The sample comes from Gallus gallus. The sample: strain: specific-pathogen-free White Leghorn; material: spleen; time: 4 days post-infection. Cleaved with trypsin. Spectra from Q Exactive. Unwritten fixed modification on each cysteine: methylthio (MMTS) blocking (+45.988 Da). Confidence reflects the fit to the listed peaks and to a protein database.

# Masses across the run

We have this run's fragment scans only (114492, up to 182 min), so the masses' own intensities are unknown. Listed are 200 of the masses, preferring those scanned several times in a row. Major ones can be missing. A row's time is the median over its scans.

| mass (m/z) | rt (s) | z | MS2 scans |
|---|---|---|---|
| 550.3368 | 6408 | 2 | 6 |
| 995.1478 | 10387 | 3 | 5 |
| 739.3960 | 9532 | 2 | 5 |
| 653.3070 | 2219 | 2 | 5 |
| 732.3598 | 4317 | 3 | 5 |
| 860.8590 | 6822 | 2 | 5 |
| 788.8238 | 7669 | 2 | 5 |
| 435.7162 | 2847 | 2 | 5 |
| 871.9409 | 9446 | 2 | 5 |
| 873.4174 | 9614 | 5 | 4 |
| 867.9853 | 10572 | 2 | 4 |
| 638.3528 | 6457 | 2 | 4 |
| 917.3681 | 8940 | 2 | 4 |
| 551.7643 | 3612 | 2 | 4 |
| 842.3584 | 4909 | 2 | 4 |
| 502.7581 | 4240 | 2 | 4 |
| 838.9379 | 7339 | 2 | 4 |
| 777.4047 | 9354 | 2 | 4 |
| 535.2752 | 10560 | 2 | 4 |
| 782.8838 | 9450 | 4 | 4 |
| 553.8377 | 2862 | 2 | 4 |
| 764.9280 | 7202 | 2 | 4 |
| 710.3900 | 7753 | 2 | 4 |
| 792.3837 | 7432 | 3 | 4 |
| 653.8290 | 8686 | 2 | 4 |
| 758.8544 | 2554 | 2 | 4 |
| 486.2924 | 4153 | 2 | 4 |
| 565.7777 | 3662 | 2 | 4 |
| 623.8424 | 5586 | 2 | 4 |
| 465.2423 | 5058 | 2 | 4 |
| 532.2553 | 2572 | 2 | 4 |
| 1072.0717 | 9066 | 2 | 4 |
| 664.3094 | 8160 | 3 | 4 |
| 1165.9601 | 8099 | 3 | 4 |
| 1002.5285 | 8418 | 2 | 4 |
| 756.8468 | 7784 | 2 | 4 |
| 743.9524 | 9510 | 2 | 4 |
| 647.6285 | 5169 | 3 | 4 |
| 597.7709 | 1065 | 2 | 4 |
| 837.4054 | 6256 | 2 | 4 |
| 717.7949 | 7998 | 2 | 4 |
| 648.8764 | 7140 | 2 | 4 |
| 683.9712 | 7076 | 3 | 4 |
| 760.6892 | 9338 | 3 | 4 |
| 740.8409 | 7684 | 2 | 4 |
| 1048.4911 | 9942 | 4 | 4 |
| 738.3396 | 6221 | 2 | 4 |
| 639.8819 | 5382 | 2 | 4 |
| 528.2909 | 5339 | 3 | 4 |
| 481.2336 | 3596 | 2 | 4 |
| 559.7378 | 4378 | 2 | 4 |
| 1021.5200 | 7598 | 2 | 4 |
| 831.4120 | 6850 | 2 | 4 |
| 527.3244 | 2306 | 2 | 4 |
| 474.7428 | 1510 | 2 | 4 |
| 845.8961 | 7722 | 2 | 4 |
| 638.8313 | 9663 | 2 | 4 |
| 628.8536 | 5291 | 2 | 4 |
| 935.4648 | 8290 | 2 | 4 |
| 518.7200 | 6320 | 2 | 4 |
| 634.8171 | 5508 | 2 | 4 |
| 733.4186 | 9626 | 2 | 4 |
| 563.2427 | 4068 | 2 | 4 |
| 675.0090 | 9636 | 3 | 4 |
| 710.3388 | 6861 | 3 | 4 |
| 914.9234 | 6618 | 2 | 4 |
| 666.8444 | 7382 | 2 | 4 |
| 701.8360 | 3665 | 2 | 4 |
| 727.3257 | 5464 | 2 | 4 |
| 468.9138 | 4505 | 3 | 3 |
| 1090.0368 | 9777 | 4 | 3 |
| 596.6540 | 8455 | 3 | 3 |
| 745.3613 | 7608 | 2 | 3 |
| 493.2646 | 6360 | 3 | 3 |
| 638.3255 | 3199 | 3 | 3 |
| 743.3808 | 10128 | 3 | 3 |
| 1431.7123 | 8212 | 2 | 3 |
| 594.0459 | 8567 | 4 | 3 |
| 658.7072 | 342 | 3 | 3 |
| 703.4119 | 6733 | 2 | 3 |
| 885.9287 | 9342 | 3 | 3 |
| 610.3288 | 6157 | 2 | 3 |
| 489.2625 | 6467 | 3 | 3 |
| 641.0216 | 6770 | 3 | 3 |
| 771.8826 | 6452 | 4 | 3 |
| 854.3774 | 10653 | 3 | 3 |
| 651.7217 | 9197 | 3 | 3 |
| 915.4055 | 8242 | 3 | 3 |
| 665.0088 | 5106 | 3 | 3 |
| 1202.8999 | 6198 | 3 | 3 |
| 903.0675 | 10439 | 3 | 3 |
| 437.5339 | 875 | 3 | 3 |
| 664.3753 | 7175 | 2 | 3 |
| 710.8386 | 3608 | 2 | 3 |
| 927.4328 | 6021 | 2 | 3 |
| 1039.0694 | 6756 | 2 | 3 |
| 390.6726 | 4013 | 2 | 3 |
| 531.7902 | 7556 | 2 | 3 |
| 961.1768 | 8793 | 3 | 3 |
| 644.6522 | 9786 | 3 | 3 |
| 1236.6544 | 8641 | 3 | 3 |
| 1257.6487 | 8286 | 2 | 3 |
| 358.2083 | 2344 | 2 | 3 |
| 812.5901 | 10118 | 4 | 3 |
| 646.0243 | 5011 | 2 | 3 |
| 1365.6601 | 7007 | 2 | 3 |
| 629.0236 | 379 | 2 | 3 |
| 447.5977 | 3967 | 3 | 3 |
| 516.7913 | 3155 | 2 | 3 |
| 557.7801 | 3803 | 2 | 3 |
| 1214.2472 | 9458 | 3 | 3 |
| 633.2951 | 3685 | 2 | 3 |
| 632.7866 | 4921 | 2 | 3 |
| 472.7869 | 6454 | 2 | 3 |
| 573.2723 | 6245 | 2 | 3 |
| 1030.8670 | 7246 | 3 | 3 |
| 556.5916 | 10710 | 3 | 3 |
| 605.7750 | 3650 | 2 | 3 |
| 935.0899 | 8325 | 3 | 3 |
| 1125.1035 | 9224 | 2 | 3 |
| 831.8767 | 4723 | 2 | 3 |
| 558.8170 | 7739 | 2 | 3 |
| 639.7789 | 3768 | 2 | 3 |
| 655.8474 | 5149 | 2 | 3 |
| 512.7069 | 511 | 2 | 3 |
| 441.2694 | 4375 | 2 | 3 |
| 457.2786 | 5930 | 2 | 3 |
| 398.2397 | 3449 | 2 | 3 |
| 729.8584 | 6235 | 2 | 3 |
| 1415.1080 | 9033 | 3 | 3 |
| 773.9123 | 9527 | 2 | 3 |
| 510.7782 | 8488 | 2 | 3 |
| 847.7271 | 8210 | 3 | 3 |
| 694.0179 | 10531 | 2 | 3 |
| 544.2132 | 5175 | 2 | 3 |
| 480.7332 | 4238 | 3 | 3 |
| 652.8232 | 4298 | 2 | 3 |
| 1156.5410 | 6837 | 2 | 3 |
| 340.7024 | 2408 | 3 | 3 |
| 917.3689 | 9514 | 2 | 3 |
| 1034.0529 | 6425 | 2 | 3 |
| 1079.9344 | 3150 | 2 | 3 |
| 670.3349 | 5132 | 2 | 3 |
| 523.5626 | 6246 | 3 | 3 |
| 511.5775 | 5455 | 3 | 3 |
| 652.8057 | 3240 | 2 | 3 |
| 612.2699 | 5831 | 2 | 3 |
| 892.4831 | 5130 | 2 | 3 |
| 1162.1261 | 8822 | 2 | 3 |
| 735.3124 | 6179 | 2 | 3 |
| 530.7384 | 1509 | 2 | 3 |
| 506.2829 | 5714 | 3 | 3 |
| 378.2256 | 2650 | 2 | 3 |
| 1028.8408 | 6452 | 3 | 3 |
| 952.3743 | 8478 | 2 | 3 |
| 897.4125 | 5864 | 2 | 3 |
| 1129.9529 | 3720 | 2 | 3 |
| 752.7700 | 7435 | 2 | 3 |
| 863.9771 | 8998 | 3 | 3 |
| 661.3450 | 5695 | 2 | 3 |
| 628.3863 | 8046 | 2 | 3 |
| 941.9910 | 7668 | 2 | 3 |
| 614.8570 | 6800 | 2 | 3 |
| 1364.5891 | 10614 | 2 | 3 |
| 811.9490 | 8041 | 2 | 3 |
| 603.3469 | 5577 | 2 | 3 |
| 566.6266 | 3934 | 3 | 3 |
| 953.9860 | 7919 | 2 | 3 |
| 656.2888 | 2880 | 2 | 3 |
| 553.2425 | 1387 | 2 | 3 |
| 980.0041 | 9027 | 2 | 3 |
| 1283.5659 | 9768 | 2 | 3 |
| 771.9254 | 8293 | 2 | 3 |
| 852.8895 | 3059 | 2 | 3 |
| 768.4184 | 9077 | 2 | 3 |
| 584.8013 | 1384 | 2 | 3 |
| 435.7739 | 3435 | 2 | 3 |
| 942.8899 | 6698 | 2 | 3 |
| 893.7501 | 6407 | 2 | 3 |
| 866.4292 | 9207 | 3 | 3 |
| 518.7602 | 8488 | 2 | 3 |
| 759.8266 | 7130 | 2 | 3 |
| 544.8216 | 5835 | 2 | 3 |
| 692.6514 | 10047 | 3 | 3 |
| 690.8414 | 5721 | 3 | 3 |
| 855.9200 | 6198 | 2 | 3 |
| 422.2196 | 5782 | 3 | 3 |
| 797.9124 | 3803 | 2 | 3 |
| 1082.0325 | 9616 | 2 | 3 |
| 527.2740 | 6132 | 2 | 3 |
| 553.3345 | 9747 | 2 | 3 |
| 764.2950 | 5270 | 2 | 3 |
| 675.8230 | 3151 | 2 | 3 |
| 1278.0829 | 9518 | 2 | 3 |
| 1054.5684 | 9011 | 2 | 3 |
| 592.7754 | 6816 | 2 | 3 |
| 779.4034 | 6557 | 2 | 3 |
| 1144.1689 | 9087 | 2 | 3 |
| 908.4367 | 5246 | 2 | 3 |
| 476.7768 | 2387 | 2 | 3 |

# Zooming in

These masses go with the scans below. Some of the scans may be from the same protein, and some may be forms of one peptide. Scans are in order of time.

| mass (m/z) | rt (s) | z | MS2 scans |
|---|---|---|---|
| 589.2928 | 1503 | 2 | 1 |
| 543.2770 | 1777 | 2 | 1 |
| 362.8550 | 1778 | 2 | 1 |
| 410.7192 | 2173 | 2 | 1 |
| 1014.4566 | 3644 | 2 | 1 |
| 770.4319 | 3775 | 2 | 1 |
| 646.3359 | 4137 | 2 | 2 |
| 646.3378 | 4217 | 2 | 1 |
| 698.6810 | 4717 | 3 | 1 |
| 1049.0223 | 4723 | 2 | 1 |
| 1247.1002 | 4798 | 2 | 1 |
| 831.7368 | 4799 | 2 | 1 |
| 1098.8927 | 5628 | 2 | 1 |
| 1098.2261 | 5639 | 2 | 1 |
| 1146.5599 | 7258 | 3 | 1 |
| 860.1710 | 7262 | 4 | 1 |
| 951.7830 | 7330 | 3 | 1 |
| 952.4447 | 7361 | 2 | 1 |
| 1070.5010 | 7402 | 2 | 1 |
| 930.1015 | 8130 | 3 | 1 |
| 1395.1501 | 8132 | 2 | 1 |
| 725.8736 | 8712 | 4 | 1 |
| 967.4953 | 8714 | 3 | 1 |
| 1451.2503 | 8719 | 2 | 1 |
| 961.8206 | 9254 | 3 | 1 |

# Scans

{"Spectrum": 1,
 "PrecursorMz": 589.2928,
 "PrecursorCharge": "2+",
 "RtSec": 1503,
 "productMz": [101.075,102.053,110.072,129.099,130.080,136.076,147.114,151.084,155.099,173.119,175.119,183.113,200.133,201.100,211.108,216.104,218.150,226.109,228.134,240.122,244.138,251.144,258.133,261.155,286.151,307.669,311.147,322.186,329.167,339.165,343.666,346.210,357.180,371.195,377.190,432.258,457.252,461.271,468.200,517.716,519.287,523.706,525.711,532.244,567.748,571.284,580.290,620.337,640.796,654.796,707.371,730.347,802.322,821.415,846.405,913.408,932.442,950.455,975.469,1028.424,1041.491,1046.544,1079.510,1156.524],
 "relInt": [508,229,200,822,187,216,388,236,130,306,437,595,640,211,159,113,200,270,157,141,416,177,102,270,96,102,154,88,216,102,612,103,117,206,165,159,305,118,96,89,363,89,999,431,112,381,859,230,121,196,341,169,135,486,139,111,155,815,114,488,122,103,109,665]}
Peak identities:
- 175.119: y1+
- 211.108: b2-NH3+
- 228.134: b2+
- 244.138: y2-H2O+
- 251.144: y5-H2O++
- 339.165: b3-H2O+
- 357.180: b3+
- 432.258: y4+
- 519.287: y5+
- 580.290: p-H2O++
- 620.337: y6+
- 707.371: y7+
- 821.415: y8+
- 932.442: y9-H2O+
- 950.455: y9+
Peptide candidates:
* QVENSTSGLSR	very strong
From: Septin 9 (SEPTIN9, A0A8V1ANI9)

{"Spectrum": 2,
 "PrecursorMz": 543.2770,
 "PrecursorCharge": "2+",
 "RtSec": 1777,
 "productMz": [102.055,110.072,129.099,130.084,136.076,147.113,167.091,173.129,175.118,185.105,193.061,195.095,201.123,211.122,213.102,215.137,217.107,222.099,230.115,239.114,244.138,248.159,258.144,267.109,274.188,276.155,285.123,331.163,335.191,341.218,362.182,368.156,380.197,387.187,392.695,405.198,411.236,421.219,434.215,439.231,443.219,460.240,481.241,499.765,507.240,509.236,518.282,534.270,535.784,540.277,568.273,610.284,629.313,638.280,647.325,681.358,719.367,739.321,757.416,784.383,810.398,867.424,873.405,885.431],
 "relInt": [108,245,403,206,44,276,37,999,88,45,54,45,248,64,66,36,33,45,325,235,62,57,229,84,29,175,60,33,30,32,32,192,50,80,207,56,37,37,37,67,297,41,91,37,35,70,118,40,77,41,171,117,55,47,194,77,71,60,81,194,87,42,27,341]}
Peak identities:
- 102.055: imm. E
- 110.072: imm. H
- 147.113: y1+
- 173.129: a2+
- 201.123: b2+
- 215.137: int(IT)
- 239.114: int(TH)
- 258.144: y2-H2O+
- 267.109: int(HE)
- 276.155: y2+
- 368.156: int(THE)
- 387.187: y3-H2O+
- 392.695: y6++
- 405.198: y3+
- 411.236: a4+
- 421.219: b4-H2O+
- 434.215: y7-H2O++
- 439.231: b4+
- 443.219: y7++
- 481.241: int(ITHE)
- 499.765: y8++
- 509.236: int(HEIE)
- 518.282: y4+
- 534.270: p-H2O++
- 540.277: a5+
- 568.273: b5+
- 629.313: y5-H2O+
- 647.325: y5+
- 681.358: b6+
- 784.383: y6+
- 810.398: b7+
- 867.424: y7-H2O+
- 885.431: y7+
Peptide candidates:
* SITHEIEEK	very strong
From: Septin 9 (SEPTIN9, A0A8V1ANI9)

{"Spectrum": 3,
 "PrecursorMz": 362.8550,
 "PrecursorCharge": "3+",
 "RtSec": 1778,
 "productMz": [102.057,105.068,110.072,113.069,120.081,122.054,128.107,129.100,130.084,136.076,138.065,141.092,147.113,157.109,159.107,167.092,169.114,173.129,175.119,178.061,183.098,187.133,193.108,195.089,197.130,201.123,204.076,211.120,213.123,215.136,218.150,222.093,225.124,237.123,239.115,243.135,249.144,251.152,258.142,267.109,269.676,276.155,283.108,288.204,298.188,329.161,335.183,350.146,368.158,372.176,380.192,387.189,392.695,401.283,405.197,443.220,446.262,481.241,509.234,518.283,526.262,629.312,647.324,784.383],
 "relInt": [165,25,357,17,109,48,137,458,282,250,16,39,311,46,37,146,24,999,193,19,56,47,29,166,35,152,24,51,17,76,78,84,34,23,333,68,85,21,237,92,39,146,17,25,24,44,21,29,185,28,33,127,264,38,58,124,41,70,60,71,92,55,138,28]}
Peak identities:
- 110.072: imm. H
- 130.084: y1-NH3+
- 147.113: y1+
- 173.129: a2+
- 201.123: b2+
- 211.120: int(TH-CO)
- 225.124: int(EI-H2O)
- 239.115: int(TH)
- 243.135: int(EI)
- 258.142: y2-H2O+
- 267.109: int(HE)
- 276.155: y2+
- 350.146: int(THE-H2O)
- 368.158: int(THE)
- 372.176: int(EIE)
- 380.192: int(HEI)
- 387.189: y3-H2O+
- 392.695: y6++
- 405.197: y3+
- 443.220: y7++
- 481.241: int(ITHE)
- 509.234: int(HEIE)
- 518.283: y4+
- 629.312: y5-H2O+
- 647.324: y5+
- 784.383: y6+
Peptide candidates:
* SITHEIEEK as its M+1 isotope	very strong
From: Septin 9 (SEPTIN9, A0A8V1ANI9)

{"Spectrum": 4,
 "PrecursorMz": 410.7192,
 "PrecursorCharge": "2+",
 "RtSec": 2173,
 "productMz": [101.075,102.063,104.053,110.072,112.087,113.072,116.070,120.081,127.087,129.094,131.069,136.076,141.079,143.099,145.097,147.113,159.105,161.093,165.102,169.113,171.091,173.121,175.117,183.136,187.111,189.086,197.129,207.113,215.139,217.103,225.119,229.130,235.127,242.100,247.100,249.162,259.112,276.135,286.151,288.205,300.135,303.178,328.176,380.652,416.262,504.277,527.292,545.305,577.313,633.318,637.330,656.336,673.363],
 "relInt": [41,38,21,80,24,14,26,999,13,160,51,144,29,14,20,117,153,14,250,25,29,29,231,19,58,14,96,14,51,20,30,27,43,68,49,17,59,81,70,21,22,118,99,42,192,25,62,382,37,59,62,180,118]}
Peak identities:
- 112.087: imm. R-NH3
- 120.081: imm. F
- 175.117: y1+
- 229.130: y2-NH3+
- 276.135: b2+
- 286.151: y3-NH3+
- 303.178: y3+
- 328.176: y6-H2O++
- 416.262: y4+
- 527.292: y5-H2O+
- 545.305: y5+
- 656.336: y6-NH3+
- 673.363: y6+
Peptide candidates:
* FQELGAR	very strong
From: Septin 9 (SEPTIN9, A0A8V1ANI9)

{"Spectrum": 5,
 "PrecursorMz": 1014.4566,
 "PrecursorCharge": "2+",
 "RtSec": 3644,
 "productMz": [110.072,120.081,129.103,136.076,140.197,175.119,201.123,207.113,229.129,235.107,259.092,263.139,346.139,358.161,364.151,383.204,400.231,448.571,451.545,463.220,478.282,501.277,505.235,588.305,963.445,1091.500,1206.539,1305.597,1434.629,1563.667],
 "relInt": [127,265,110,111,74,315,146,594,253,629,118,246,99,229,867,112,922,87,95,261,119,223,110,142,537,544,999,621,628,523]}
Peak identities:
- 120.081: imm. F
- 175.119: y1+
- 207.113: a2+
- 235.107: b2+
- 259.092: int(EE)
- 346.139: b3-H2O+
- 358.161: int(EVE)
- 364.151: b3+
- 383.204: y3-NH3+
- 400.231: y3+
- 463.220: b4+
- 501.277: y4+
- 588.305: y5+
- 963.445: y9+
- 1091.500: y10+
- 1206.539: y11+
- 1305.597: y12+
- 1434.629: y13+
- 1563.667: y14+
Peptide candidates:
* SFEVEEVDQSSNSSTPQR as its M+2 isotope	very strong
From: Septin 9 (SEPTIN9, A0A8V1ANI9)

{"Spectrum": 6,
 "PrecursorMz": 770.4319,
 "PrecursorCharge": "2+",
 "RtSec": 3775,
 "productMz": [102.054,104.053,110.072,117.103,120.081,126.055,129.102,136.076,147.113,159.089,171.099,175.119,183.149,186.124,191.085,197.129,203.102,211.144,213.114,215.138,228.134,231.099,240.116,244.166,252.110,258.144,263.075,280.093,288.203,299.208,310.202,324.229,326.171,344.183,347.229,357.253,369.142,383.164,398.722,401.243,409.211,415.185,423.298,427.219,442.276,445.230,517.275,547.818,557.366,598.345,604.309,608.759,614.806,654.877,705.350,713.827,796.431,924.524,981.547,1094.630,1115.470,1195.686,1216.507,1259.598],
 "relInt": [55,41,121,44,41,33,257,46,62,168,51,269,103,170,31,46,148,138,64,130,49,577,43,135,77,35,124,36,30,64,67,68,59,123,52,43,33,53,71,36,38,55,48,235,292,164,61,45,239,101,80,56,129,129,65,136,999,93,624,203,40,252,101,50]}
Peak identities:
- 102.054: imm. E
- 175.119: y1+
- 186.124: int(GK)
- 197.129: int(IT-H2O)
- 203.102: a2+
- 215.138: int(IT)
- 231.099: b2+
- 288.203: y2+
- 299.208: int(LGK)
- 326.171: b3-H2O+
- 344.183: b3+
- 398.722: y7++
- 427.219: b4-H2O+
- 442.276: y4+
- 445.230: b4+
- 547.818: y10++
- 598.345: y11++
- 654.877: y12++
- 796.431: y7+
- 924.524: y8+
- 981.547: y9+
- 1094.630: y10+
- 1195.686: y11+
Peptide candidates:
* TEITLGKPQEPGLR as its M+1 isotope	very strong
From: Septin 9 (SEPTIN9, A0A8V1ANI9)

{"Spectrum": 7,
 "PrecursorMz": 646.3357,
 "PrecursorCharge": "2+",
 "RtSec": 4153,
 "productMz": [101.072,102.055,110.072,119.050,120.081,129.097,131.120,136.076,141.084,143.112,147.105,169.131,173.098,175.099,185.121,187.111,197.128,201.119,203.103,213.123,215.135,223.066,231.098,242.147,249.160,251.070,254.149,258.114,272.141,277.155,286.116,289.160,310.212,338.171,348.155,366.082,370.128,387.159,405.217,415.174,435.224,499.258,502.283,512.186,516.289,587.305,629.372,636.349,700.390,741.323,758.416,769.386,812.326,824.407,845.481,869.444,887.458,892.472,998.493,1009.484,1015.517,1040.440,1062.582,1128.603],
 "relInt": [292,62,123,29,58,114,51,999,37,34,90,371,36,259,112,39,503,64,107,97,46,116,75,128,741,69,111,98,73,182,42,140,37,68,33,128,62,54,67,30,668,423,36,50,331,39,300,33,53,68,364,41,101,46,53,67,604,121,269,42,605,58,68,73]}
Peak identities:
- 101.072: imm. Q
- 102.055: imm. E
- 136.076: imm. Y
- 249.160: a2+
- 277.155: b2+
- 289.160: y2+
- 405.217: b3+
- 435.224: y7-H2O++
- 499.258: y4-NH3+
- 516.289: y4+
- 629.372: y5+
- 758.416: y6+
- 869.444: y7-H2O+
- 887.458: y7+
- 998.493: y8-NH3+
- 1015.517: y8+
- 1128.603: y9+
Peptide candidates:
* YLQEEININR	very strong
From: Septin 9 (SEPTIN9, A0A8V1ANI9)

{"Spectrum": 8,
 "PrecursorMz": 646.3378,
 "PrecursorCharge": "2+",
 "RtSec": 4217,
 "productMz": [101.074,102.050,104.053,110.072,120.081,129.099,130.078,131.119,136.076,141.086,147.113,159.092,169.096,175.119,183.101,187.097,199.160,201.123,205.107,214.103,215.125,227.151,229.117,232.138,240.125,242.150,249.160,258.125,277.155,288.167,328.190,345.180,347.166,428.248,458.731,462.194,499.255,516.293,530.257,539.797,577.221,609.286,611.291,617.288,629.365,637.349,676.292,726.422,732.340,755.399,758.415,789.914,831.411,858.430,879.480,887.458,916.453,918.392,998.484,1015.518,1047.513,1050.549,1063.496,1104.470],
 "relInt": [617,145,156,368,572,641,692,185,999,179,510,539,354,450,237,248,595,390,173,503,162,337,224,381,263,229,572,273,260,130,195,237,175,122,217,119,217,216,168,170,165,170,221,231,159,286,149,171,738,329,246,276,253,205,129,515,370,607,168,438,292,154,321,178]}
The same precursor as scan 7. Recurring here: that scan's b2+, y4+, y6+, y7+ and y8+.
Peak identities:
- 136.076: imm. Y
- 175.119: y1+
- 249.160: a2+
- 277.155: b2+
- 516.293: y4+
- 758.415: y6+
- 887.458: y7+
- 998.484: y8-NH3+
- 1015.518: y8+
Peptide candidates:
* YLQEEININR	very strong
From: Septin 9 (SEPTIN9, A0A8V1ANI9)

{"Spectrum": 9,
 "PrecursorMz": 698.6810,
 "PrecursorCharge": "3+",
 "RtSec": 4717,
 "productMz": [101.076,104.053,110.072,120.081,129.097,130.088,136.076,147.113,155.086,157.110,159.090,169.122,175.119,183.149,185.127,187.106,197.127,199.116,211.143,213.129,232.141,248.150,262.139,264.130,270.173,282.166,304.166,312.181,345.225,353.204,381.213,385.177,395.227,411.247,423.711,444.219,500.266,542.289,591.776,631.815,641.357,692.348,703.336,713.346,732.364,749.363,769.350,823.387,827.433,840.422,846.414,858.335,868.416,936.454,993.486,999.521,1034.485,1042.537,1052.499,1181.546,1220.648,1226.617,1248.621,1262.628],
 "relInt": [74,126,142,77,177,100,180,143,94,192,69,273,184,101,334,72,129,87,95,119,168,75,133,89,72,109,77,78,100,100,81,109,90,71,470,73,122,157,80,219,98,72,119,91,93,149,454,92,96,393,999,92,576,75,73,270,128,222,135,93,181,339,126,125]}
Peak identities:
- 104.053: imm. M
- 157.110: y1-H2O+
- 175.119: y1+
- 197.127: int(VP)
- 345.225: y3+
- 381.213: int(VPSP)
- 385.177: b7++
- 423.711: y8++
- 692.348: y6+
- 749.363: y7+
- 769.350: b7+
- 840.422: y17++
- 846.414: y8+
- 868.416: b8+
- 1034.485: b10-H2O+
- 1042.537: y10+
- 1052.499: b10+
- 1226.617: y12+
- 1248.621: b12+
Peptide candidates:
* REEGPEAVPSPVPGMTDAVR	strong
From: Septin 9 (SEPTIN9, A0A8V1ANI9)

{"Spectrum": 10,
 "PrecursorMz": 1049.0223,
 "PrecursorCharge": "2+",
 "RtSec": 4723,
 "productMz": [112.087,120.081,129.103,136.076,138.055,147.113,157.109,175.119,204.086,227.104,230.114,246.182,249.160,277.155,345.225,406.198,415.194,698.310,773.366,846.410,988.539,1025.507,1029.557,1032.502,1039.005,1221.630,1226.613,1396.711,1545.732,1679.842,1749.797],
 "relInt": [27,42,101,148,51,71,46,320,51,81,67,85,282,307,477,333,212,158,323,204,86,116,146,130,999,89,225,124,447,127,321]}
Peak identities:
- 112.087: imm. R-NH3
- 157.109: y1-H2O+
- 175.119: y1+
- 227.104: int(PE)
- 345.225: y3+
- 415.194: b3+
- 698.310: b6+
- 846.410: y8+
- 1025.507: y10-NH3+
- 1039.005: p-NH3++
- 1226.613: y12+
- 1396.711: y14+
- 1679.842: y17+
- 1749.797: b17+
Peptide candidates:
* REEGPEAVPSPVPGMTDAVR as its M+3 isotope	strong
From: Septin 9 (SEPTIN9, A0A8V1ANI9)

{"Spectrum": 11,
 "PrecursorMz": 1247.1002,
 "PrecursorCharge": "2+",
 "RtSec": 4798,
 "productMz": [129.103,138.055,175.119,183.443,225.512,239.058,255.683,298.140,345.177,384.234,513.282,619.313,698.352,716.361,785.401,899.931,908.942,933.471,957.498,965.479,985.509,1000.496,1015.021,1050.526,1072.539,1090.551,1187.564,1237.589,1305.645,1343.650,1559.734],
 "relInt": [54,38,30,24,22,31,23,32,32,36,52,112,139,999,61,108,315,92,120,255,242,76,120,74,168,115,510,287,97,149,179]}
Peak identities:
- 345.177: int(TDK)
- 384.234: b3+
- 513.282: b4+
- 698.352: b6+
- 785.401: b7+
- 899.931: b17-H2O++
- 908.942: b17++
- 933.471: y8+
- 965.479: b18++
- 985.509: b9+
- 1015.021: b19++
- 1050.526: b20++
- 1072.539: b10+
- 1187.564: b11+
- 1237.589: p-H2O++
- 1305.645: y12+
- 1343.650: b13+
- 1559.734: b15+
Peptide candidates:
* RLNEGQSSLSN(+0.98)GVTDKELVANEM as its M+1 isotope	strong
From: Septin 9 (SEPTIN9, A0A8V1ANI9)

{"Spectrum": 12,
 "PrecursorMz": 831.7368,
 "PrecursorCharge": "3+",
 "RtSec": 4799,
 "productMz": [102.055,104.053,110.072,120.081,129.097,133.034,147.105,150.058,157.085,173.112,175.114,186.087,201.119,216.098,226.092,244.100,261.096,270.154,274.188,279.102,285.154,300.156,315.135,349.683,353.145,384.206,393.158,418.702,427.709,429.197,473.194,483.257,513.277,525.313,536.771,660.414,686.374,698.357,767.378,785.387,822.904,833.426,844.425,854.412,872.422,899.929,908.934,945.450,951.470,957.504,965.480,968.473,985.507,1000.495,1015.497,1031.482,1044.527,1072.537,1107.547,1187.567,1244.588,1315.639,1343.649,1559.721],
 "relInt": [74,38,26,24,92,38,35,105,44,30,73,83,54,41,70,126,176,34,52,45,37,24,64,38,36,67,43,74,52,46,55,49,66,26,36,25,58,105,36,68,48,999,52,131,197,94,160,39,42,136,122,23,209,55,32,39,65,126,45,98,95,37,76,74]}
Peak identities:
- 102.055: imm. E
- 104.053: imm. M
- 150.058: y1+
- 186.087: int(GQ)
- 216.098: int(QS)
- 279.102: y2+
- 285.154: int(VAN)
- 349.683: b6++
- 427.709: b8-H2O++
- 513.277: b4+
- 536.771: b10++
- 698.357: b6+
- 767.378: b7-H2O+
- 785.387: b7+
- 844.425: b16++
- 854.412: y16++
- 872.422: b8+
- 899.929: b17-H2O++
- 908.934: b17++
- 965.480: b18++
- 968.473: b9-NH3+
- 985.507: b9+
- 1031.482: y9-NH3+
- 1072.537: b10+
- 1107.547: b21++
- 1187.567: b11+
- 1244.588: b12+
- 1343.649: b13+
- 1559.721: b15+
Peptide candidates:
* RLNEGQSSLSN(+0.98)GVTDKELVANEM as its M+1 isotope	strong
From: Septin 9 (SEPTIN9, A0A8V1ANI9)

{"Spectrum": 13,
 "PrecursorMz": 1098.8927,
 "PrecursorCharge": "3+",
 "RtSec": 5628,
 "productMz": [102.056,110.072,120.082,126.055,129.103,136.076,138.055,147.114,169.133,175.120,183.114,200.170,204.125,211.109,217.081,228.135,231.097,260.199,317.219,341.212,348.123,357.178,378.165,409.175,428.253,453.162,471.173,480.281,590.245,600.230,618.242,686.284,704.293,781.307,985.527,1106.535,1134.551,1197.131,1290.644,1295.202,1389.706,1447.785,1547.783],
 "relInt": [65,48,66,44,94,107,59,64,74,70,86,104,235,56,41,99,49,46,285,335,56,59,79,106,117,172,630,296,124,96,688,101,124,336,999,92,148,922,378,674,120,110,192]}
Peak identities:
- 102.056: imm. E
- 129.103: y1-H2O+
- 147.114: y1+
- 211.109: b2-NH3+
- 217.081: int(ES)
- 228.135: b2+
- 341.212: y3+
- 348.123: int(ESM)
- 357.178: b3+
- 428.253: y4+
- 686.284: b6-H2O+
- 704.293: b6+
- 985.527: y18++
- 1197.131: y22++
- 1295.202: y24++
- 1447.785: y13+
Peptide candidates:
* QVESMEPVPTPQPPQAEPKPQPVLMESPPK as its M+2 isotope	strong
From: Septin 9 (SEPTIN9, A0A8V1ANI9)

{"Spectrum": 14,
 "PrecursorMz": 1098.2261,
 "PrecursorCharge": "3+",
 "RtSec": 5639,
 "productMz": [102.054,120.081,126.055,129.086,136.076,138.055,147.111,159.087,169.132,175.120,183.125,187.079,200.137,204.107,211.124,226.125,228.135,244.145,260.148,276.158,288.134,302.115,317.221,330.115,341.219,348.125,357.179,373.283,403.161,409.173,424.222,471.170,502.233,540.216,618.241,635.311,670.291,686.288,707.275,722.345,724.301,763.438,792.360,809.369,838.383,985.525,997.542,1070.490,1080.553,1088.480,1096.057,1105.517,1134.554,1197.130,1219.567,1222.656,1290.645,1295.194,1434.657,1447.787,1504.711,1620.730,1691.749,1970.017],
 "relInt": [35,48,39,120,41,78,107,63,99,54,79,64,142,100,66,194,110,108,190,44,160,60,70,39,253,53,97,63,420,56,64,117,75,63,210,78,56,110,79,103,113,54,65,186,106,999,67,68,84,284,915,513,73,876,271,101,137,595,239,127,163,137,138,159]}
Peak identities:
- 102.054: imm. E
- 147.111: y1+
- 200.137: a2+
- 228.135: b2+
- 330.115: int(ESM-H2O)
- 341.219: y3+
- 348.125: int(ESM)
- 357.179: b3+
- 424.222: int(PTPQ)
- 686.288: b6-H2O+
- 985.525: y18++
- 997.542: y9+
- 1197.130: y22++
- 1222.656: y11+
- 1295.194: y24++
- 1447.787: y13+
Peptide candidates:
* QVESMEPVPTPQPPQAEPKPQPVLMESPPK	strong
From: Septin 9 (SEPTIN9, A0A8V1ANI9)

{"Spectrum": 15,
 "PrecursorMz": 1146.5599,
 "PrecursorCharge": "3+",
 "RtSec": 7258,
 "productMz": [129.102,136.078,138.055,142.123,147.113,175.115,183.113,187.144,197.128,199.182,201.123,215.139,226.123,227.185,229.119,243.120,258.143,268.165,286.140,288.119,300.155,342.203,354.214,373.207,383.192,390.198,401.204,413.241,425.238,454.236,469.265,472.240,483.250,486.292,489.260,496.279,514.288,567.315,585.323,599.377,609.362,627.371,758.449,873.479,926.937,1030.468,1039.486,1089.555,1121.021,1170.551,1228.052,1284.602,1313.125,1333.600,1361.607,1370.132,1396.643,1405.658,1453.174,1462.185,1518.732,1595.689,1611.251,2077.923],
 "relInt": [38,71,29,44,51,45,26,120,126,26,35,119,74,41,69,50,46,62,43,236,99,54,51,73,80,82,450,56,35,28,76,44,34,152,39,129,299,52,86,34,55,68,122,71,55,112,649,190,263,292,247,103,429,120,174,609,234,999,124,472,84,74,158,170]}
Peak identities:
- 129.102: y1-H2O+
- 136.078: imm. Y
- 147.113: y1+
- 187.144: a2+
- 197.128: b2-H2O+
- 201.123: int(DL-CO)
- 215.139: b2+
- 229.119: int(DL)
- 258.143: y2-H2O+
- 268.165: b3-H2O+
- 286.140: int(GID)
- 288.119: int(TAD)
- 300.155: int(ADL)
- 342.203: int(DLL)
- 354.214: int(PQK)
- 373.207: a4+
- 383.192: b4-H2O+
- 390.198: y3+
- 401.204: b4+
- 413.241: int(ADLL)
- 472.240: y4-NH3+
- 486.292: a5+
- 489.260: y4+
- 496.279: b5-H2O+
- 514.288: b5+
- 585.323: y5-NH3+
- 599.377: a6+
- 609.362: b6-H2O+
- 627.371: b6+
- 758.449: y6+
- 873.479: y7+
- 926.937: y15++
- 1030.468: y17-H2O++
- 1039.486: y17++
- 1089.555: y9+
- 1121.021: y18++
- 1170.551: y19++
- 1228.052: y20++
- 1284.602: y21++
- 1313.125: y22++
- 1333.600: y11+
- 1361.607: y23-NH3++
- 1370.132: y23++
- 1396.643: y24-H2O++
- 1405.658: y24++
- 1453.174: y25-H2O++
- 1462.185: y25++
- 1518.732: y26++
- 1595.689: y13+
Peptide candidates:
* ITADLLANGIDVYPQKEFDEDSEDRLVNEK as its M+1 isotope	very strong
From: Septin 9 (SEPTIN9, A0A8V1ANI9)

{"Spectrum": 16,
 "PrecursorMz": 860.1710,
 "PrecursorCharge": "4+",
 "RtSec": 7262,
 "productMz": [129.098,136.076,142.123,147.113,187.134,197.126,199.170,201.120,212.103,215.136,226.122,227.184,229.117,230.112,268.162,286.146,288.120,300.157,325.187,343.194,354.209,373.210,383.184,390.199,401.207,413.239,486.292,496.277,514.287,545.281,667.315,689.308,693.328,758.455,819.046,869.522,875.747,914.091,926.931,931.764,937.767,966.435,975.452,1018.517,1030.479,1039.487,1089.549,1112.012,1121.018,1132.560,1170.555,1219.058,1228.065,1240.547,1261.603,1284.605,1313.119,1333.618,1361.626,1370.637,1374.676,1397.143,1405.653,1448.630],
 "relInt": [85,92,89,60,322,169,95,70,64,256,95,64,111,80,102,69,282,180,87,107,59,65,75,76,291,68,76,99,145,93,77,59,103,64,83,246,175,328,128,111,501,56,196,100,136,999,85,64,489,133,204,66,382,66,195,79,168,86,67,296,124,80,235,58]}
Peak identities:
- 136.076: imm. Y
- 147.113: y1+
- 197.126: b2-H2O+
- 215.136: b2+
- 229.117: int(DL)
- 268.162: b3-H2O+
- 288.120: int(TAD)
- 300.157: int(ADL)
- 373.210: a4+
- 390.199: y3+
- 401.207: b4+
- 413.239: int(ADLL)
- 486.292: a5+
- 496.277: b5-H2O+
- 514.287: b5+
- 545.281: y9++
- 667.315: y11++
- 693.328: y17+++
- 758.455: y6+
- 819.046: y20+++
- 875.747: y22+++
- 914.091: y23+++
- 926.931: y15++
- 937.767: y24+++
- 1030.479: y17-H2O++
- 1039.487: y17++
- 1089.549: y9+
- 1112.012: y18-H2O++
- 1121.018: y18++
- 1170.555: y19++
- 1219.058: y20-H2O++
- 1228.065: y20++
- 1284.605: y21++
- 1313.119: y22++
- 1333.618: y11+
- 1361.626: y23-H2O++
- 1370.637: y23++
- 1397.143: y24-H2O++
Peptide candidates:
* ITADLLAN(+0.98)GIDVYPQKEFDEDSEDRLVNEK	strong
* ITADLLANGIDVYPQKEFDEDSEDRLVNEK as its M+1 isotope	very weak
A deamidated peptide is hard to tell from a heavier isotope of the unmodified one.
From: Septin 9 (SEPTIN9, A0A8V1ANI9)

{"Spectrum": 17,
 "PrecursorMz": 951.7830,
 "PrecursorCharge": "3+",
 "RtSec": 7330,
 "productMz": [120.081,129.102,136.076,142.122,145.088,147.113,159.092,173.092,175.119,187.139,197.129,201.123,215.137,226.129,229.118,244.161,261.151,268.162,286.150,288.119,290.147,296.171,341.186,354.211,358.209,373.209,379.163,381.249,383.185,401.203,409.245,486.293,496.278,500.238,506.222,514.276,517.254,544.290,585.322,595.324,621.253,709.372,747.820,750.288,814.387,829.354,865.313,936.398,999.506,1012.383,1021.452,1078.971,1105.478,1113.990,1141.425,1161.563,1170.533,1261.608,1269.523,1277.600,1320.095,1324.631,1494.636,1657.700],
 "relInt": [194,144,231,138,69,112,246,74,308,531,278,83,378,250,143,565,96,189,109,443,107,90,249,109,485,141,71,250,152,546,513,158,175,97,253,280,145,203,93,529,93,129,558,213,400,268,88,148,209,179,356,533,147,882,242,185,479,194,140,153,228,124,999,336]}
Peak identities:
- 120.081: imm. F
- 136.076: imm. Y
- 173.092: int(TA)
- 175.119: y1+
- 197.129: b2-H2O+
- 201.123: int(DL-CO)
- 215.137: b2+
- 229.118: int(DL)
- 268.162: b3-H2O+
- 288.119: int(TAD)
- 290.147: y2+
- 354.211: int(PQK)
- 373.209: a4+
- 401.203: b4+
- 496.278: b5-H2O+
- 506.222: y4+
- 621.253: y5+
- 747.820: y12++
- 750.288: y6+
- 829.354: y13++
- 865.313: y7+
- 936.398: y15++
- 1012.383: y8+
- 1021.452: y17++
- 1105.478: y19-NH3++
- 1113.990: y19++
- 1141.425: y9+
- 1170.533: y20++
- 1269.523: y10+
- 1320.095: y23++
- 1494.636: y12+
- 1657.700: y13+
Peptide candidates:
* ITADLLANGIDVYPQKEFDEDSEDR	very strong
From: Septin 9 (SEPTIN9, A0A8V1ANI9)

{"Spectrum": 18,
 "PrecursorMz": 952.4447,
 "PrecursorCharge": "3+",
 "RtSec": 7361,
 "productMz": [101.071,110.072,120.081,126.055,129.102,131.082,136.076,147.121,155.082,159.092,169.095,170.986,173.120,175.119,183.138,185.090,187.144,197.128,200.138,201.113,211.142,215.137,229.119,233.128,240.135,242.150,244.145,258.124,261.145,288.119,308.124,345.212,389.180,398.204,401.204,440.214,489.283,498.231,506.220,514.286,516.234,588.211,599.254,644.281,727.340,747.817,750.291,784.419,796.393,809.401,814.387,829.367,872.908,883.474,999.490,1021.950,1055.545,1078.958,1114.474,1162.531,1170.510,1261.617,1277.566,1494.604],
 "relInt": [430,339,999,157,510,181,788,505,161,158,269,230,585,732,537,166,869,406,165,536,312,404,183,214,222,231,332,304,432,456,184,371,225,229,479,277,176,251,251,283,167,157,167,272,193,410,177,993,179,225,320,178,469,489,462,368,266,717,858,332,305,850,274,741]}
Peak identities:
- 101.071: imm. Q
- 120.081: imm. F
- 136.076: imm. Y
- 175.119: y1+
- 187.144: a2+
- 197.128: b2-H2O+
- 215.137: b2+
- 288.119: int(TAD)
- 389.180: int(YPQ)
- 401.204: b4+
- 506.220: y4+
- 514.286: b5+
- 747.817: y12++
- 750.291: y6+
- 796.393: b8-NH3+
- 829.367: y13++
- 1078.958: y18++
- 1114.474: y19++
- 1162.531: y20-NH3++
- 1494.604: y12+
Peptide candidates:
* ITADLLAN(+0.98)GIDVYPQKEFDEDSEDR as its M+1 isotope	strong
From: Septin 9 (SEPTIN9, A0A8V1ANI9)

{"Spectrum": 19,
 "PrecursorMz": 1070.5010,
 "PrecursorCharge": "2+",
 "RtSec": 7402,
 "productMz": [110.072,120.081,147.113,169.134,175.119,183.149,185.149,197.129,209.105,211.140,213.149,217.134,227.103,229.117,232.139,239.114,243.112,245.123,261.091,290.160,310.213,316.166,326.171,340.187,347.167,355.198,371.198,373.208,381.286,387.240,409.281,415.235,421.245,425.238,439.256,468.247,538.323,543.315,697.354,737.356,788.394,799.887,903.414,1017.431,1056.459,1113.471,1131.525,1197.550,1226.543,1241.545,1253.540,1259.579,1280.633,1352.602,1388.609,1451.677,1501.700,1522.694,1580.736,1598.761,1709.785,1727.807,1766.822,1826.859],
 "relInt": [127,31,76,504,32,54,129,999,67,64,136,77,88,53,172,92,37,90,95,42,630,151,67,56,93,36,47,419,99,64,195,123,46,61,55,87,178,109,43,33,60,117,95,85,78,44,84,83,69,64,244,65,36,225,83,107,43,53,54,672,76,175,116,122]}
Peak identities:
- 120.081: imm. F
- 175.119: y1+
- 232.139: y2+
- 261.091: b2+
- 347.167: y3+
- 737.356: y6+
- 788.394: b7+
- 1253.540: y11+
- 1352.602: y12+
- 1451.677: y13+
- 1522.694: y14+
- 1766.822: y16+
Peptide candidates:
* EMIPFAVVGSDQEYQVN(+0.98)GR	moderate
From: Septin 9 (SEPTIN9, A0A8V1ANI9), if the peptide is right

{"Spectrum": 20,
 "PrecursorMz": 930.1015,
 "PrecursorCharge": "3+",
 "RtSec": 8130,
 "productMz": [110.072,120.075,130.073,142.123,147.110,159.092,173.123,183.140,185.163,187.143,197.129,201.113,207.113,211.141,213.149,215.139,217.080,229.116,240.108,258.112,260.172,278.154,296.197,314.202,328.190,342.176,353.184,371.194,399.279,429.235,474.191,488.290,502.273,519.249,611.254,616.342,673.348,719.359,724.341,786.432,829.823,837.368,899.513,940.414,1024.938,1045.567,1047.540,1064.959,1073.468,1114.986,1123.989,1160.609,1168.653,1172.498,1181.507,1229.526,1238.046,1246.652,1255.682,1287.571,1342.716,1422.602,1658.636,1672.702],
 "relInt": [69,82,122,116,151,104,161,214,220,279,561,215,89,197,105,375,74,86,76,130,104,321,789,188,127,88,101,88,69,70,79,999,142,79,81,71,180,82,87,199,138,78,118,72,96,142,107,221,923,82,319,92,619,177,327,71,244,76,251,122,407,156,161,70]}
Peak identities:
- 110.072: imm. H
- 159.092: imm. W
- 187.143: a2+
- 197.129: b2-H2O+
- 215.139: b2+
- 217.080: int(DT)
- 229.116: int(ID)
- 278.154: y2+
- 296.197: b3-H2O+
- 314.202: b3+
- 342.176: int(INN)
- 429.235: int(TVID)
- 488.290: y4+
- 611.254: int(PGFGDH)
- 616.342: y5+
- 1024.938: y17++
- 1064.959: y18-NH3++
- 1073.468: y18++
- 1114.986: y19-H2O++
- 1123.989: y19++
- 1172.498: y20-H2O++
- 1181.507: y20++
- 1229.526: y21-NH3++
- 1238.046: y21++
- 1287.571: y22++
- 1422.602: y11+
Peptide candidates:
* LTVIDTPGFGDHINNENCWQPIMK	strong
From: Septin 9 (SEPTIN9, A0A8V1ANI9)

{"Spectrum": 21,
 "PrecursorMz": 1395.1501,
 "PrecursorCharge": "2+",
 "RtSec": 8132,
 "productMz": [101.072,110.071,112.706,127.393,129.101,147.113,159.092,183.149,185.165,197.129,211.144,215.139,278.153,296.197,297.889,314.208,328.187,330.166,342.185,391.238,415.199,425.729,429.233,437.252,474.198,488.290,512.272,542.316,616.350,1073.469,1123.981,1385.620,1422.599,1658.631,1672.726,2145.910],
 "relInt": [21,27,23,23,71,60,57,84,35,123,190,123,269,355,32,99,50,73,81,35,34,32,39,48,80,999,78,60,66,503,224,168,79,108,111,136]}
Peak identities:
- 101.072: imm. Q
- 110.071: imm. H
- 129.101: y1-H2O+
- 147.113: y1+
- 159.092: imm. W
- 183.149: int(PI-CO)
- 197.129: b2-H2O+
- 211.144: int(PI)
- 215.139: b2+
- 278.153: y2+
- 296.197: b3-H2O+
- 314.208: b3+
- 328.187: int(VID)
- 330.166: int(IDT)
- 342.185: int(PIM)
- 391.238: y3+
- 429.233: int(TVID)
- 474.198: int(PGFGD)
- 488.290: y4+
- 542.316: b5+
- 616.350: y5+
- 1073.469: y18++
- 1422.599: y11+
- 1672.726: y13+
Peptide candidates:
* LTVIDTPGFGDHINNENCWQPIMK as its M+1 isotope	strong
From: Septin 9 (SEPTIN9, A0A8V1ANI9)

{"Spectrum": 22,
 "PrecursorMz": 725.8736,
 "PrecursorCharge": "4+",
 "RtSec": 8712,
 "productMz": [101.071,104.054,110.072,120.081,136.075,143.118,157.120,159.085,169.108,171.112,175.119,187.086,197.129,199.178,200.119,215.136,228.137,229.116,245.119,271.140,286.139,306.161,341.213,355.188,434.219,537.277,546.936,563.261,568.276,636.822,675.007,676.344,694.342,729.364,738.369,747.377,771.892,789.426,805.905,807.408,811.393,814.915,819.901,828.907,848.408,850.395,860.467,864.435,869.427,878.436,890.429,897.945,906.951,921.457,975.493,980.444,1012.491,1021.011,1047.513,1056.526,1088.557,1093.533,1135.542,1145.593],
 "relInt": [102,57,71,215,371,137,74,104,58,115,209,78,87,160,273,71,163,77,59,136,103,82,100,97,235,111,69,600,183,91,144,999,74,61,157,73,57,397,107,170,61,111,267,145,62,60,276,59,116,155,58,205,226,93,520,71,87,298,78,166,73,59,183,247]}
Peak identities:
- 101.071: a1+
- 104.054: imm. M
- 120.081: imm. F
- 136.075: imm. Y
- 143.118: int(GI-CO)
- 171.112: int(GI)
- 175.119: y1+
- 229.116: int(ID)
- 271.140: b3+
- 286.139: int(GID)
- 306.161: y2+
- 434.219: y3+
- 537.277: int(PARPD)
- 563.261: y4+
- 636.822: b13-NH3++
- 676.344: y5+
- 738.369: b15-H2O++
- 747.377: b15++
- 789.426: y6+
- 807.408: b8+
- 819.901: b16-H2O++
- 828.907: b16++
- 860.467: y7+
- 869.427: b17-H2O++
- 878.436: b17++
- 890.429: y16-H2O++
- 897.945: b18-H2O++
- 906.951: b18++
- 975.493: y8+
- 1012.491: b20-NH3++
- 1021.011: b20++
- 1047.513: b21-H2O++
- 1056.526: b21++
- 1145.593: y10+
Peptide candidates:
* QAAPARPDKPAADFGYVGIDAILEQMR	very strong
From: Septin 9 (SEPTIN9, A0A8V1ANI9)

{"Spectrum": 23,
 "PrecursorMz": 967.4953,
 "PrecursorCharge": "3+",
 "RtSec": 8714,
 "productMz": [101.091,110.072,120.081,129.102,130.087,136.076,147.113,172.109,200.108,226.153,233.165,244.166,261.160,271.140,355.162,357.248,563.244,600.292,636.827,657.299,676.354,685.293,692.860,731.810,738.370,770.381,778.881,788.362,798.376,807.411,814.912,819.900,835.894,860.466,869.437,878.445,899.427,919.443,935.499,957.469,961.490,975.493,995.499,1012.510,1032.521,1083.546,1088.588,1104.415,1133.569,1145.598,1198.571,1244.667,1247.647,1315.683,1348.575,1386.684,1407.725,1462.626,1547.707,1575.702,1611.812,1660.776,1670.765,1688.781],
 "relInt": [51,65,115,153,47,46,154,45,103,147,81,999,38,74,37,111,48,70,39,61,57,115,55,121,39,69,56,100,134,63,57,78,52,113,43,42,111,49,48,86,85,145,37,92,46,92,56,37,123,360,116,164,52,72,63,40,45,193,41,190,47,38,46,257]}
The same neutral mass as scan 22, at another charge and at about the same time. Recurring here: scan 22's b3+, b8+, b17++, y5+, y7+, y8+ and y10+.
Peak identities:
- 120.081: imm. F
- 136.076: imm. Y
- 172.109: a2+
- 271.140: b3+
- 355.162: int(PAAD)
- 636.827: b13-NH3++
- 676.354: y5+
- 738.370: b15-H2O++
- 807.411: b8+
- 819.900: b16-H2O++
- 860.466: y7+
- 869.437: b17-H2O++
- 878.445: b17++
- 935.499: b9+
- 957.469: y8-H2O+
- 961.490: p-H2O+++
- 975.493: y8+
- 1012.510: b20-NH3++
- 1088.588: y9+
- 1145.598: y10+
- 1244.667: y11+
- 1315.683: y24++
- 1407.725: y12+
- 1611.812: y14+
Peptide candidates:
* QAAPARPDKPAADFGYVGIDAILEQMR	strong
From: Septin 9 (SEPTIN9, A0A8V1ANI9)
Likely co-fragmented peptide: FLDGDHLTLADCNLLPK (2+), giving y1+ 147.113, y2+ 244.166, b2+ 261.160, y3+ 357.248, b6+ 685.293, b7+ 798.376, b8+ 899.427, y8+ 919.443, y9+ 1032.521, b10+ 1083.546, y10+ 1133.569, b11+ 1198.571

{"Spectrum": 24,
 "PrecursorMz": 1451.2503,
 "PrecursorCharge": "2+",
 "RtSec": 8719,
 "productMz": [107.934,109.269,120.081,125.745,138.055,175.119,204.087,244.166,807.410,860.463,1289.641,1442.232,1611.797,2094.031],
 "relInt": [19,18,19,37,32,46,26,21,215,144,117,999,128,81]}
Peak identities:
- 120.081: imm. F
- 175.119: y1+
- 807.410: b8+
- 860.463: y7+
- 1289.641: b13+
- 1442.232: p-NH3++
- 1611.797: y14+
- 2094.031: y19+
Peptide candidates:
* QAAPARPDKPAADFGYVGIDAILEQMR as its M+1 isotope	weak
From: Septin 9 (SEPTIN9, A0A8V1ANI9), if the peptide is right

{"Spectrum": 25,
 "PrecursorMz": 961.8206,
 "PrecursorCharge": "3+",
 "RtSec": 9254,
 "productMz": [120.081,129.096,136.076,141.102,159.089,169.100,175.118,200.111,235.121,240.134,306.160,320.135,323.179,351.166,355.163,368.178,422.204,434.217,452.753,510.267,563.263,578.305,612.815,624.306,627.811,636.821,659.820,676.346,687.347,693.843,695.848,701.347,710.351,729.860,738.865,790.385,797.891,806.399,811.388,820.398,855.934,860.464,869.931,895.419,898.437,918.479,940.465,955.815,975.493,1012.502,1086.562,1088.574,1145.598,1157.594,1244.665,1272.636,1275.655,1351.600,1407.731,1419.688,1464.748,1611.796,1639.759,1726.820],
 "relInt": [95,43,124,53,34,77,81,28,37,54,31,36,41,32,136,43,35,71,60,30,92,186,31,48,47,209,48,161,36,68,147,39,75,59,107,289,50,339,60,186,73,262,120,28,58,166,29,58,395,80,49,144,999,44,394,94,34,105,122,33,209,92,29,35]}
Against scan 23, the neutral mass is about 17.02 Da lighter. Recurring here: scan 23's y5+, y7+, y8+, y9+, y10+, y11+ and y12+. Moved by the same mass, divided by the ion's charge: that scan's b8+ to 790.385, b9+ to 918.479, b17++ to 869.931.
Peak identities:
- 120.081: imm. F
- 136.076: imm. Y
- 175.118: y1+
- 240.134: int(AAP)
- 306.160: y2+
- 351.166: b4+
- 355.163: int(PAAD)
- 422.204: b5+
- 434.217: y3+
- 563.263: y4+
- 578.305: b6+
- 627.811: b13-H2O++
- 636.821: b13++
- 676.346: y5+
- 695.848: y12-NH3++
- 701.347: b14-H2O++
- 710.351: b14++
- 729.860: b15-H2O++
- 738.865: b15++
- 790.385: b8+
- 797.891: y14-NH3++
- 811.388: b16-H2O++
- 820.398: b16++
- 860.464: y7+
- 869.931: b17++
- 898.437: b18++
- 918.479: b9+
- 955.815: p-H2O+++
- 975.493: y8+
- 1012.502: b20++
- 1086.562: b11+
- 1088.574: y9+
- 1145.598: y10+
- 1157.594: b12+
- 1244.665: y11+
- 1272.636: b13+
- 1407.731: y12+
- 1419.688: b14+
- 1464.748: y13+
Peptide candidates:
* (-17.03)-QAAPARPDKPAADFGYVGIDAILEQMR	very strong
From: Septin 9 (SEPTIN9, A0A8V1ANI9)

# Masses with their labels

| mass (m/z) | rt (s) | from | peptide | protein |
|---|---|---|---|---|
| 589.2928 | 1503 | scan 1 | QVENSTSGLSR | SEPTIN9 |
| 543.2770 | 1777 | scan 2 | SITHEIEEK | SEPTIN9 |
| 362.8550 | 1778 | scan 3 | SITHEIEEK as its M+1 isotope | SEPTIN9 |
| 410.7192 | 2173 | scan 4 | FQELGAR | SEPTIN9 |
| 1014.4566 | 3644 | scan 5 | SFEVEEVDQSSNSSTPQR as its M+2 isotope | SEPTIN9 |
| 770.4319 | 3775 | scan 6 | TEITLGKPQEPGLR as its M+1 isotope | SEPTIN9 |
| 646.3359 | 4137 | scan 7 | YLQEEININR | SEPTIN9 |
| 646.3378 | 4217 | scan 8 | YLQEEININR | SEPTIN9 |
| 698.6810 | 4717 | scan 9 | REEGPEAVPSPVPGMTDAVR | SEPTIN9 |
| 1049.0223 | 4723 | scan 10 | REEGPEAVPSPVPGMTDAVR as its M+3 isotope | SEPTIN9 |
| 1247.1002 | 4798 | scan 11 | RLNEGQSSLSN(+0.98)GVTDKELVANEM as its M+1 isotope | SEPTIN9 |
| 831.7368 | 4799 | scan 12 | RLNEGQSSLSN(+0.98)GVTDKELVANEM as its M+1 isotope | SEPTIN9 |
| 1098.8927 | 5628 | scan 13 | QVESMEPVPTPQPPQAEPKPQPVLMESPPK as its M+2 isotope | SEPTIN9 |
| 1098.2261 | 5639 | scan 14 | QVESMEPVPTPQPPQAEPKPQPVLMESPPK | SEPTIN9 |
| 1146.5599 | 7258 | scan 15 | ITADLLANGIDVYPQKEFDEDSEDRLVNEK as its M+1 isotope | SEPTIN9 |
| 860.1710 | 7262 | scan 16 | ITADLLAN(+0.98)GIDVYPQKEFDEDSEDRLVNEK | SEPTIN9 |
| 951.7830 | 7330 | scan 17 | ITADLLANGIDVYPQKEFDEDSEDR | SEPTIN9 |
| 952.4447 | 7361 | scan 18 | ITADLLAN(+0.98)GIDVYPQKEFDEDSEDR as its M+1 isotope | SEPTIN9 |
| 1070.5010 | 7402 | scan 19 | EMIPFAVVGSDQEYQVN(+0.98)GR (uncertain) | SEPTIN9, if the peptide is right |
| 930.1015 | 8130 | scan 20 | LTVIDTPGFGDHINNENCWQPIMK | SEPTIN9 |
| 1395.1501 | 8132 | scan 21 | LTVIDTPGFGDHINNENCWQPIMK as its M+1 isotope | SEPTIN9 |
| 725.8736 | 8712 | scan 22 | QAAPARPDKPAADFGYVGIDAILEQMR | SEPTIN9 |
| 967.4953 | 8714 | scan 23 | QAAPARPDKPAADFGYVGIDAILEQMR | SEPTIN9 |
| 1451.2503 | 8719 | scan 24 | QAAPARPDKPAADFGYVGIDAILEQMR as its M+1 isotope (uncertain) | SEPTIN9, if the peptide is right |
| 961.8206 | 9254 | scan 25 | (-17.03)-QAAPARPDKPAADFGYVGIDAILEQMR | SEPTIN9 |

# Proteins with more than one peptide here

- Scans 1, 2, 3, 4, 5, 6, 7, 8, 9, 10, 11, 12, 13, 14, 15, 16, 17, 18, 20, 21, 22, 23 and 25: 13 peptides of Septin 9 (SEPTIN9, A0A8V1ANI9). These scans cover residues 63-80, 98-104, 153-163, 184-197, 246-295, 301-327, 382-390, 396-419, 428-437, 499-528 and 602-624 of its 624 residues. Scans 19 and 24 may belong here too.